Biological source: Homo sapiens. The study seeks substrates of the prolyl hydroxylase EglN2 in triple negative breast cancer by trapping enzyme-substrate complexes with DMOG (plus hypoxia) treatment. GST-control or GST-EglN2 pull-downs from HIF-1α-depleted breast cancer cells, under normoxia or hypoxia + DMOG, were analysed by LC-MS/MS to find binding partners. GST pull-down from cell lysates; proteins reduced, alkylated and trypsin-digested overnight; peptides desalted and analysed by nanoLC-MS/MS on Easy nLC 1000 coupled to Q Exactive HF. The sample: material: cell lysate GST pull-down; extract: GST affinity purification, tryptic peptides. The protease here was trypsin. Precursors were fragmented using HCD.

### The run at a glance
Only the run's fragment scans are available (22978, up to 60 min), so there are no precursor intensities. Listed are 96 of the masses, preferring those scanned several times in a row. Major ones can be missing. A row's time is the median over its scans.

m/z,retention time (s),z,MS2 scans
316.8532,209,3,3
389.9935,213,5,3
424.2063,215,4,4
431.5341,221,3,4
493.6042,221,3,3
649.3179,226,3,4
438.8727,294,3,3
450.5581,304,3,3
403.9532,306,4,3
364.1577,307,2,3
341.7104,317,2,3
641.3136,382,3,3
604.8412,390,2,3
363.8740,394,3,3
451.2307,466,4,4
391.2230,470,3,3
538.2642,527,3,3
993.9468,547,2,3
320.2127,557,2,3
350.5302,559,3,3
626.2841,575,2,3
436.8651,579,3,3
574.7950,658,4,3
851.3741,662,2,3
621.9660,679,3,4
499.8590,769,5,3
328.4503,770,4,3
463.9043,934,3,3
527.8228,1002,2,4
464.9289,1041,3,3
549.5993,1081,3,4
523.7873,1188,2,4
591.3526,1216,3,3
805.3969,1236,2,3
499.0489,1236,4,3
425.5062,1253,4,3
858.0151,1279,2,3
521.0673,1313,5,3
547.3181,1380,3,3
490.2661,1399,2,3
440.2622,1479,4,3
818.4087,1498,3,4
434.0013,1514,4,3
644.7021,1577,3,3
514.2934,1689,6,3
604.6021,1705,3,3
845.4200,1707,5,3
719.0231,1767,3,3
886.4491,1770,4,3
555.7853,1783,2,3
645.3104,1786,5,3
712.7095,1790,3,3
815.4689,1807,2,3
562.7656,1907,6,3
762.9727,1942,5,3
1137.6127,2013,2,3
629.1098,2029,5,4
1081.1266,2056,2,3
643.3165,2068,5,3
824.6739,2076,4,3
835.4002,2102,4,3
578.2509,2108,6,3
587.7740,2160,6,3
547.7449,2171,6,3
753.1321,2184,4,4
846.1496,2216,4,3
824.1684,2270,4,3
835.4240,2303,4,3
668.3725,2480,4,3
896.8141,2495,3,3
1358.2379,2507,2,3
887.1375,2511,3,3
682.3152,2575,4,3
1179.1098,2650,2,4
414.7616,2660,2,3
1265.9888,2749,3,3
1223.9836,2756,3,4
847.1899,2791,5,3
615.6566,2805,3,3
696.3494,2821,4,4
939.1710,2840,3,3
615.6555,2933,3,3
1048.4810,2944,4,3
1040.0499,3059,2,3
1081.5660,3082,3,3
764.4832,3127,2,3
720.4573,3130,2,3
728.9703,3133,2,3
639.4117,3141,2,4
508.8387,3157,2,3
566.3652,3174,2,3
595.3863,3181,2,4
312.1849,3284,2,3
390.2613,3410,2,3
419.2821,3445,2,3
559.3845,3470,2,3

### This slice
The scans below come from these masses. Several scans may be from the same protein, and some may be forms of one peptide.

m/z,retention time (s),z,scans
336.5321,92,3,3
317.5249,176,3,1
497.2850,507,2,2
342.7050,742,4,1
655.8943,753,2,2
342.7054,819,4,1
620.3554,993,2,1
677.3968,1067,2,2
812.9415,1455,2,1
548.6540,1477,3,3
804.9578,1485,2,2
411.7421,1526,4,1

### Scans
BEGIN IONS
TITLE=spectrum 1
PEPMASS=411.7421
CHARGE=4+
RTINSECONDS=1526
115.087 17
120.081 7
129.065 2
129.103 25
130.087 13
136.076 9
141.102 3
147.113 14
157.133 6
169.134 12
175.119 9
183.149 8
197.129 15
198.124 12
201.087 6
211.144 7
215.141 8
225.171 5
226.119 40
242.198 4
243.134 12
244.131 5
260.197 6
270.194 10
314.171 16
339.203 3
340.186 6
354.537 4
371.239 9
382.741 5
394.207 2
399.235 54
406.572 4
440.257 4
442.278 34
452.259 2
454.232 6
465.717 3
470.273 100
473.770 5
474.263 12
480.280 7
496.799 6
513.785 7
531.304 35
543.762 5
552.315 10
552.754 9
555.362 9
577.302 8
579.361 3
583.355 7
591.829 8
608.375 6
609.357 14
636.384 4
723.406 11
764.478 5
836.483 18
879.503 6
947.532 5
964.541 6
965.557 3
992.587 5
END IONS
First choice: RIEAIPQIDK[+57.0215]YLK (confidence 0.50)
From: Glutathione S-transferase class-mu 26 kDa isozyme (P08515, Schistosoma japonicum), if the peptide is right
Labelled peaks:
147.113,y1
260.197,y2
608.375,y4
723.406,y5
836.483,y6
964.541,y7
531.304,y8 2+
354.537,y8 3+
270.194,b2
399.235,b3
470.273,b4
583.355,b5
129.103,y1-H2O
130.087,y1-NH3
947.532,y7-NH3
473.770,y7-H2O 2+
474.263,y7-NH3 2+
452.259,b4-H2O
242.198,a2
371.239,a3
442.278,a4
555.362,a5
183.149,int(IP-CO)
198.124,int(PQ-CO)
201.087,int(EA)
211.144,int(IP)
215.141,int(IE-CO)
226.119,int(PQ)
243.134,int(IE)
314.171,int(IEA)
339.203,int(IPQ)
454.232,int(PQID)
577.302,int(IDK[+57.0215]Y)
136.076,Y immonium

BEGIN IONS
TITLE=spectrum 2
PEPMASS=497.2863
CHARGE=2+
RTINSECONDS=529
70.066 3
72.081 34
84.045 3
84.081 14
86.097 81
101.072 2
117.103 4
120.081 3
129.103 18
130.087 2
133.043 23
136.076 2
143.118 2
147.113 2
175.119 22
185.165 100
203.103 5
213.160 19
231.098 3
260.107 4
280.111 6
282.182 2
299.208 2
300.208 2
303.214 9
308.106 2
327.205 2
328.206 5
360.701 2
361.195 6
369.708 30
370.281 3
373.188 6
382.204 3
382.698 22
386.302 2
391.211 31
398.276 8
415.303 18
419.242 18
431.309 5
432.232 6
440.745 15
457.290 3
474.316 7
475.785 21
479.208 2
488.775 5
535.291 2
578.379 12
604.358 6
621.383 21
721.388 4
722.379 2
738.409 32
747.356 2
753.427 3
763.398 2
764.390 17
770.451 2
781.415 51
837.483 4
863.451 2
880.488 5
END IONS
First choice: LVC[+57.0215]FK[+43.0058]KR (confidence 0.85)
From: Glutathione S-transferase class-mu 26 kDa isozyme (P08515, Schistosoma japonicum)
Labelled peaks:
175.119,y1
303.214,y2
474.316,y3
621.383,y4
781.415,y5
391.211,y5 2+
880.488,y6
440.745,y6 2+
213.160,b2
373.188,b3
457.290,y3-NH3
604.358,y4-NH3
764.390,y5-NH3
382.698,y5-NH3 2+
863.451,y6-NH3
432.232,y6-NH3 2+
185.165,a2
488.775,precursor-NH3 2+
260.107,int(VC[+57.0215])
280.111,int(C[+57.0215]F-CO)
308.106,int(C[+57.0215]F)
479.208,int(C[+57.0215]FK[+43.0058])
72.081,V immonium
84.081,K-NH3 immonium
86.097,L/I immonium
120.081,F immonium
133.043,C(cam) immonium

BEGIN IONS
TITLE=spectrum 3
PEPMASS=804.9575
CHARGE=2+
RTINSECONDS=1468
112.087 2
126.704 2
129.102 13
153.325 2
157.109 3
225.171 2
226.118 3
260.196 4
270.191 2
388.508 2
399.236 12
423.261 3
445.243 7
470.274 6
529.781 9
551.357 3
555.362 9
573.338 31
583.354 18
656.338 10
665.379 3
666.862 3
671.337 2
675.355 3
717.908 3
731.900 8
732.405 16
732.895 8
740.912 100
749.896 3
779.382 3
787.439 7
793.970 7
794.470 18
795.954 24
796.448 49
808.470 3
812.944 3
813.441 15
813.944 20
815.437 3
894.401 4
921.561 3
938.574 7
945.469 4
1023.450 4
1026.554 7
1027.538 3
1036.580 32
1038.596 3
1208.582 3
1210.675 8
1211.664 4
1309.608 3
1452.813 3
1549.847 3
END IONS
First choice: RIEAIPQIDKYLK, carrying a sodium ion in place of a proton (+21.982 Da) at an undetermined site (confidence 0.90)
From: Glutathione S-transferase class-mu 26 kDa isozyme (P08515, Schistosoma japonicum)
Labelled peaks:
260.196,y2
423.261,y3
551.357,y4
1026.554,y8
1210.675,y10
1452.813,y12
270.191,b2
399.236,b3
470.274,b4
583.354,b5
808.470,b7
921.561,b8
529.781,b9 2+
675.355,b11 2+
731.900,b12 2+
129.102,y1-H2O
671.337,y5-NH3
717.908,y12-H2O 2+
666.862,b11-NH3 2+
555.362,a5
795.954,precursor-H2O 2+
796.448,precursor-NH3 2+
112.087,R-NH3 immonium

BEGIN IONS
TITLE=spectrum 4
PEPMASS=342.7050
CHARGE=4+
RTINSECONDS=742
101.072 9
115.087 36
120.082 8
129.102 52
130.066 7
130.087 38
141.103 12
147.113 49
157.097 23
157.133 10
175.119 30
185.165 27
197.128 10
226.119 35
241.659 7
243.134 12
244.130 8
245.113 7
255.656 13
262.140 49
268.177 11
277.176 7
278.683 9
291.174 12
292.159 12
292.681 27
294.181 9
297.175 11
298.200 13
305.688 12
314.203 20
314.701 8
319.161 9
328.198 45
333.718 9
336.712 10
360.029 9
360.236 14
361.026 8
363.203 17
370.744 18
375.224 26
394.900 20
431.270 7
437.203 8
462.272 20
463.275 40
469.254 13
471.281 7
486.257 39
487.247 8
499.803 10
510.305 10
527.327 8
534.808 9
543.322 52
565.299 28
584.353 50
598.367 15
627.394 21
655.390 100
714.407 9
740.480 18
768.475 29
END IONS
First choice: [+57.0215]-KRIEAIPQIDK (confidence 0.40) / KRIE[+57.0215]AIPQIDK (confidence 0.30) / K[+57.0215]RIEAIPQIDK (confidence 0.15)
Same sequence; the site is what is uncertain.
From: Glutathione S-transferase class-mu 26 kDa isozyme (P08515, Schistosoma japonicum)
Labelled peaks (top candidate):
147.113,y1
262.140,y2
375.224,y3
394.900,y10 3+
584.353,b4
292.681,b4 2+
655.390,b5
328.198,b5 2+
768.475,b6
129.102,y1-H2O
130.087,y1-NH3
244.130,y2-H2O
245.113,y2-NH3
486.257,y4-NH3
292.159,y5-NH3 2+
627.394,a5
740.480,a6
101.072,Q immonium

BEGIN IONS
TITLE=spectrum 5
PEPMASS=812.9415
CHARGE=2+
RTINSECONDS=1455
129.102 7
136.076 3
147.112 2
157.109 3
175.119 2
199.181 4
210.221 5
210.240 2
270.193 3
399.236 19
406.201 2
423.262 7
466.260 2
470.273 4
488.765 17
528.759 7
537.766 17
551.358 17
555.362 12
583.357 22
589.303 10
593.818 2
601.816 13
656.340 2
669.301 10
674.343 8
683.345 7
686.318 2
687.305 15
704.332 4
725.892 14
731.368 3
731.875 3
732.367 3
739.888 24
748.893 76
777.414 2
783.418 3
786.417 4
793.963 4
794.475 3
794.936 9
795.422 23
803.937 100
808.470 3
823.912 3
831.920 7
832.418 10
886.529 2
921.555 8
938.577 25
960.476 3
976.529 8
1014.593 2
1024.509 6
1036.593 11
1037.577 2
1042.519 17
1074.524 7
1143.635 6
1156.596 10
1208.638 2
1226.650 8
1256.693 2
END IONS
Against scan 3, this peptide measures about 15.97 Da heavier. Shared peaks include scan 3's b2, b3, b4, b5, b7, b8, y3 and y4. Moved by the same mass, divided by the ion's charge: that scan's b9 2+ to 537.766, b11 2+ to 683.345, b12 2+ to 739.888, y8 to 1042.519, y10 to 1226.650.
First choice: RIEAIPQIDKYLK with a calcium ion in place of two protons (+37.947 Da) (unlocalised) (confidence 0.90)
From: Glutathione S-transferase class-mu 26 kDa isozyme (P08515, Schistosoma japonicum)
Labelled peaks:
147.112,y1
423.262,y3
551.358,y4
704.332,y5
1042.519,y8
1226.650,y10
270.193,b2
399.236,b3
470.273,b4
583.357,b5
808.470,b7
921.555,b8
1074.524,b9
537.766,b9 2+
601.816,b10 2+
683.345,b11 2+
739.888,b12 2+
129.102,y1-H2O
686.318,y5-H2O
687.305,y5-NH3
1024.509,y8-H2O
1208.638,y10-H2O
725.892,y12-H2O 2+
528.759,b9-H2O 2+
674.343,b11-H2O 2+
731.368,b12-NH3 2+
555.362,a5
803.937,precursor-H2O 2+
136.076,Y immonium
731.875,b12-NH3 2+ iso1

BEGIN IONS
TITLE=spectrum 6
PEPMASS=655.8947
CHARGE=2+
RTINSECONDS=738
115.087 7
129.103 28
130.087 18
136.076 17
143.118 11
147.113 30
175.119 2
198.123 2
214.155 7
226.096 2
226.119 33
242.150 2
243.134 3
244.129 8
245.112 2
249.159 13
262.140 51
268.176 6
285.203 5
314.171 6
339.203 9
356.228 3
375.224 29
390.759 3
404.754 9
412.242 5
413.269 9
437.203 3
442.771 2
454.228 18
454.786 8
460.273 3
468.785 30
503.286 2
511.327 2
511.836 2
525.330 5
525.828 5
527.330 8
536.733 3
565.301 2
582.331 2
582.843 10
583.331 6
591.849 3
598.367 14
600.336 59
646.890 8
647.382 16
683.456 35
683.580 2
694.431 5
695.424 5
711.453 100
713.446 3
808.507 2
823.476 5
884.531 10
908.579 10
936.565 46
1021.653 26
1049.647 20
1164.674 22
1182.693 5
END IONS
First choice: KRIEAIPQIDK (confidence 0.99)
From: Glutathione S-transferase class-mu 26 kDa isozyme (P08515, Schistosoma japonicum)
Labelled peaks:
147.113,y1
262.140,y2
375.224,y3
503.286,y4
600.336,y5
1182.693,y10
591.849,y10 2+
285.203,b2
527.330,b4
598.367,b5
711.453,b6
356.228,b6 2+
808.507,b7
404.754,b7 2+
936.565,b8
468.785,b8 2+
1049.647,b9
525.330,b9 2+
1164.674,b10
582.843,b10 2+
129.103,y1-H2O
130.087,y1-NH3
244.129,y2-H2O
245.112,y2-NH3
582.331,y5-H2O
583.331,y10-NH3 2+
268.176,b2-NH3
694.431,b6-NH3
460.273,b8-NH3 2+
683.456,a6
1021.653,a9
646.890,precursor-H2O 2+
647.382,precursor-NH3 2+
198.123,int(PQ-CO)
214.155,int(QI-CO)
226.119,int(PQ)
242.150,int(QI)
243.134,int(IE)
314.171,int(IEA)
339.203,int(IPQ)
454.228,int(PQID)
525.828,b9 2+ iso1

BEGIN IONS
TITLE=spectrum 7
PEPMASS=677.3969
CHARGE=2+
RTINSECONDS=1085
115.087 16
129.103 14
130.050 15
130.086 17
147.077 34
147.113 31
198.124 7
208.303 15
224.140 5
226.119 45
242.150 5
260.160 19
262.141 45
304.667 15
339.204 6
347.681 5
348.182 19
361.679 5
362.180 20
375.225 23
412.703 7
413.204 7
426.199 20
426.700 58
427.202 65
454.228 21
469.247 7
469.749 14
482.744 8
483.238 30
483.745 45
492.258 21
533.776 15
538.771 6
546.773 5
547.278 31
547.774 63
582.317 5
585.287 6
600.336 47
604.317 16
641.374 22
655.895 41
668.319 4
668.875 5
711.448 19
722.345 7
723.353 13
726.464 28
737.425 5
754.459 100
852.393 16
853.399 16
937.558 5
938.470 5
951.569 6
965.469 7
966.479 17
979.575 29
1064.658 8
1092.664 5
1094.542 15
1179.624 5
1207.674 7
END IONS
Relative to scan 6, the neutral mass is about 43.00 Da heavier. Recurring here: that scan's y1, y2, y3 and y5. Moved by the same mass: scan 6's b5 to 641.374, b6 to 754.459, b8 to 979.575, b9 to 1092.664, b10 to 1207.674.
First choice: K[+43.0058]RIEAIPQIDK (confidence 0.75)
From: Glutathione S-transferase class-mu 26 kDa isozyme (P08515, Schistosoma japonicum), if the peptide is right
Labelled peaks:
147.113,y1
262.141,y2
375.225,y3
600.336,y5
641.374,b5
754.459,b6
979.575,b8
1092.664,b9
1207.674,b10
129.103,y1-H2O
130.086,y1-NH3
726.464,a6
1064.658,a9
339.204,int(IPQ)
454.228,int(PQID)

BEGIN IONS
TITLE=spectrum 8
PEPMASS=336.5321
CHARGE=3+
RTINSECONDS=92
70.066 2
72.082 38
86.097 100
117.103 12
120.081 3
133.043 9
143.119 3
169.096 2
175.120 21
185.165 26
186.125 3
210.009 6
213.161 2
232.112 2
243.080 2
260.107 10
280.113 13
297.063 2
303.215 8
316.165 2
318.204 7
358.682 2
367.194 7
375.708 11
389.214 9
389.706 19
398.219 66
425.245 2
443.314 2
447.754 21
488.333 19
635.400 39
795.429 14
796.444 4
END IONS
Against scan 2, this peptide measures about 14.02 Da heavier. The peaks in common include scan 2's b2, y1 and y2. Moved by the same mass, divided by the ion's charge: that scan's y3 to 488.333, y4 to 635.400, y5 to 795.429, y5 2+ to 398.219, y6 2+ to 447.754.
First choice: LVC[+57.0215]FK[+57.0215]KR (confidence 0.75)
From: Glutathione S-transferase class-mu 26 kDa isozyme (P08515, Schistosoma japonicum), if the peptide is right
Labelled peaks:
175.120,y1
303.215,y2
488.333,y3
635.400,y4
318.204,y4 2+
795.429,y5
398.219,y5 2+
447.754,y6 2+
213.161,b2
389.706,y5-NH3 2+
185.165,a2
232.112,int(VC[+57.0215]-CO)
260.107,int(VC[+57.0215])
72.082,V immonium
86.097,L/I immonium
120.081,F immonium
133.043,C(cam) immonium

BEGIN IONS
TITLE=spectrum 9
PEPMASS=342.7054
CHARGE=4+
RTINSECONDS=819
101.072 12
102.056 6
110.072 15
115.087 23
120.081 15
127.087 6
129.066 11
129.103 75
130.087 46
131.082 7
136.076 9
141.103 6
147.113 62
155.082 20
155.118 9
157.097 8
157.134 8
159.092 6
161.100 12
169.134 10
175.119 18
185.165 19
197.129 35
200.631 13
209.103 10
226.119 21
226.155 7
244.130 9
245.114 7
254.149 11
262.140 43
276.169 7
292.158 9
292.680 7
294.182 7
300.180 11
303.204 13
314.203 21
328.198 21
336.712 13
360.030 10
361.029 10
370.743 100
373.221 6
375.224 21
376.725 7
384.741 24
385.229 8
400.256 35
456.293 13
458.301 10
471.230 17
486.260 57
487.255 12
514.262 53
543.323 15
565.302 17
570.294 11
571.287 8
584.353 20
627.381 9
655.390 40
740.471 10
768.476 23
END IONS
First choice: [+57.0215]-KRIEAIPQIDK (confidence 0.40) / K[+57.0215]RIEAIPQIDK (confidence 0.25) / KRIE[+57.0215]AIPQIDK (confidence 0.05)
Same sequence; the site is what is uncertain.
From: Glutathione S-transferase class-mu 26 kDa isozyme (P08515, Schistosoma japonicum), if the peptide is right
Labelled peaks (top candidate):
147.113,y1
262.140,y2
375.224,y3
584.353,b4
292.680,b4 2+
655.390,b5
328.198,b5 2+
768.476,b6
384.741,b6 2+
129.103,y1-H2O
130.087,y1-NH3
244.130,y2-H2O
245.114,y2-NH3
486.260,y4-NH3
292.158,y5-NH3 2+
101.072,Q immonium
102.056,E immonium

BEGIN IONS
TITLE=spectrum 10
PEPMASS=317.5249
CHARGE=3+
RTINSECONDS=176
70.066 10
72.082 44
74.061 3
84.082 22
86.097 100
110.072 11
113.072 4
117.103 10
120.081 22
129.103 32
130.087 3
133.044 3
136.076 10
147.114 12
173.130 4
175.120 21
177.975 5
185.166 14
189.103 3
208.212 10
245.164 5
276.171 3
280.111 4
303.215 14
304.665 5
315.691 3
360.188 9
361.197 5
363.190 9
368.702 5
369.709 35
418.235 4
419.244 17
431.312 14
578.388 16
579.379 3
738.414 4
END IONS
Relative to scan 2, the neutral mass is about 43.01 Da lighter. Shared peaks include that scan's y1 and y2. Moved by the same mass, divided by the ion's charge: scan 2's y3 to 431.312, y4 to 578.388, y5 to 738.414, y5 2+ to 369.709, y6 2+ to 419.244.
First choice: LVC[+57.0215]FKKR (confidence 0.99)
From: Glutathione S-transferase class-mu 26 kDa isozyme (P08515, Schistosoma japonicum)
Labelled peaks:
175.120,y1
303.215,y2
431.312,y3
578.388,y4
738.414,y5
369.709,y5 2+
419.244,y6 2+
361.197,y5-NH3 2+
185.166,a2
276.171,int(FK)
72.082,V immonium
84.082,K-NH3 immonium
86.097,L/I immonium
120.081,F immonium
133.044,C(cam) immonium

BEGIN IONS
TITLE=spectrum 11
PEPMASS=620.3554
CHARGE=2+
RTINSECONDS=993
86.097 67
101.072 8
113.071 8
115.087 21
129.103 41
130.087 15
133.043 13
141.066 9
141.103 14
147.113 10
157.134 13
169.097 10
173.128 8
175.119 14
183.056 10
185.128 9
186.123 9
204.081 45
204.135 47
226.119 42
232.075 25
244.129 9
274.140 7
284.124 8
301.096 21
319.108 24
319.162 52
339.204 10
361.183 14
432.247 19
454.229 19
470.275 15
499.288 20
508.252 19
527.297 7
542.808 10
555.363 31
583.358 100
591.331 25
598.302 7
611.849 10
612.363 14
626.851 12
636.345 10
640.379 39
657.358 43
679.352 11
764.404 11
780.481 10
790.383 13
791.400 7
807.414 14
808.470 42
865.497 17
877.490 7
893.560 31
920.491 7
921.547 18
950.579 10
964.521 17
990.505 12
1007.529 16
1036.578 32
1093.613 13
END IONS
Against scan 3, this peptide measures about 369.20 Da lighter. Shared peaks include scan 3's b4, b5, b7 and b8. Shifted by that mass: scan 3's y8 to 657.358 (y5 here).
First choice: RIEAIPQID[+57.0215]K (confidence 0.70)
From: Glutathione S-transferase class-mu 26 kDa isozyme (P08515, Schistosoma japonicum), if the peptide is right
Labelled peaks:
147.113,y1
319.162,y2
432.247,y3
657.358,y5
470.275,b4
583.358,b5
808.470,b7
921.547,b8
1093.613,b9
129.103,y1-H2O
130.087,y1-NH3
555.363,a5
893.560,a8
611.849,precursor-NH3 2+
339.204,int(IPQ)
86.097,L/I immonium
101.072,Q immonium

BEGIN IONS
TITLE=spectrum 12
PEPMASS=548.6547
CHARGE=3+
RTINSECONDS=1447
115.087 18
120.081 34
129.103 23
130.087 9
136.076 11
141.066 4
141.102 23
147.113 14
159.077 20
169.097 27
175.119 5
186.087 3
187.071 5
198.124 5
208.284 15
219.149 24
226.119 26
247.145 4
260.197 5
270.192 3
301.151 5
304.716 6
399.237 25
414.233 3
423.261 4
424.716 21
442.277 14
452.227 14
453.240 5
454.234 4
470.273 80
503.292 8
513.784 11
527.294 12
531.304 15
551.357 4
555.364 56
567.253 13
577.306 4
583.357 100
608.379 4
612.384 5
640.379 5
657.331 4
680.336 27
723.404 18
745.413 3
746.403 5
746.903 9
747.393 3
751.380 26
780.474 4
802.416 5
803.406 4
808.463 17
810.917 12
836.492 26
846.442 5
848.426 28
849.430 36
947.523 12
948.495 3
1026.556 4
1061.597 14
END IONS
Against scan 5, this peptide measures about 19.07 Da heavier. The peaks in common include scan 5's b2, b3, b4, b5, b7, y1 and y3. Shifted by that mass: that scan's y5 to 723.404, y8 to 1061.597.
First choice: RIEAIPQIDK[+57.0215]YLK (confidence 0.60) / RIEAIPQID[+57.0215]KYLK (confidence 0.15)
Same sequence; the site is what is uncertain.
From: Glutathione S-transferase class-mu 26 kDa isozyme (P08515, Schistosoma japonicum), if the peptide is right
Labelled peaks (top candidate):
147.113,y1
260.197,y2
423.261,y3
608.379,y4
723.404,y5
836.492,y6
1061.597,y8
531.304,y8 2+
270.192,b2
399.237,b3
470.273,b4
583.357,b5
808.463,b7
129.103,y1-H2O
130.087,y1-NH3
947.523,y7-NH3
453.240,b4-NH3
442.277,a4
555.364,a5
780.474,a7
414.233,int(IDK[+57.0215])
454.234,int(PQID)
802.416,int(PQIDK[+57.0215]Y)
136.076,Y immonium

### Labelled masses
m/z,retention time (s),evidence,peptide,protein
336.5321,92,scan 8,LVC[+57.0215]FK[+57.0215]KR (uncertain),"Glutathione S-transferase class-mu 26 kDa isozyme (P08515), if the peptide is right"
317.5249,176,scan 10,LVC[+57.0215]FKKR,Glutathione S-transferase class-mu 26 kDa isozyme (P08515)
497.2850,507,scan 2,LVC[+57.0215]FK[+43.0058]KR,Glutathione S-transferase class-mu 26 kDa isozyme (P08515)
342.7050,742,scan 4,[+57.0215]-KRIEAIPQIDK (site uncertain),Glutathione S-transferase class-mu 26 kDa isozyme (P08515)
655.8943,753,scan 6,KRIEAIPQIDK,Glutathione S-transferase class-mu 26 kDa isozyme (P08515)
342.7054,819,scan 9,[+57.0215]-KRIEAIPQIDK (only a guess),"Glutathione S-transferase class-mu 26 kDa isozyme (P08515), if the peptide is right"
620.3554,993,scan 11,RIEAIPQID[+57.0215]K (uncertain),"Glutathione S-transferase class-mu 26 kDa isozyme (P08515), if the peptide is right"
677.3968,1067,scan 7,K[+43.0058]RIEAIPQIDK (uncertain),"Glutathione S-transferase class-mu 26 kDa isozyme (P08515), if the peptide is right"
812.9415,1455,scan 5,RIEAIPQIDKYLK with a calcium ion in place of two protons (+37.947 Da); the site is not settled,Glutathione S-transferase class-mu 26 kDa isozyme (P08515)
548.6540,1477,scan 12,RIEAIPQIDK[+57.0215]YLK (uncertain),"Glutathione S-transferase class-mu 26 kDa isozyme (P08515), if the peptide is right"
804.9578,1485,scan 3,"RIEAIPQIDKYLK, carrying a sodium ion in place of a proton (+21.982 Da) at an undetermined site",Glutathione S-transferase class-mu 26 kDa isozyme (P08515)
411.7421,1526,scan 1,RIEAIPQIDK[+57.0215]YLK (uncertain),"Glutathione S-transferase class-mu 26 kDa isozyme (P08515), if the peptide is right"

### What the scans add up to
- Scans 2, 3, 4, 5, 6 and 10: 3 peptides of Glutathione S-transferase class-mu 26 kDa isozyme (P08515, Schistosoma japonicum). These scans cover residues 176-194 of its 218 residues. Scans 1, 7, 8, 9, 11 and 12 may belong here too.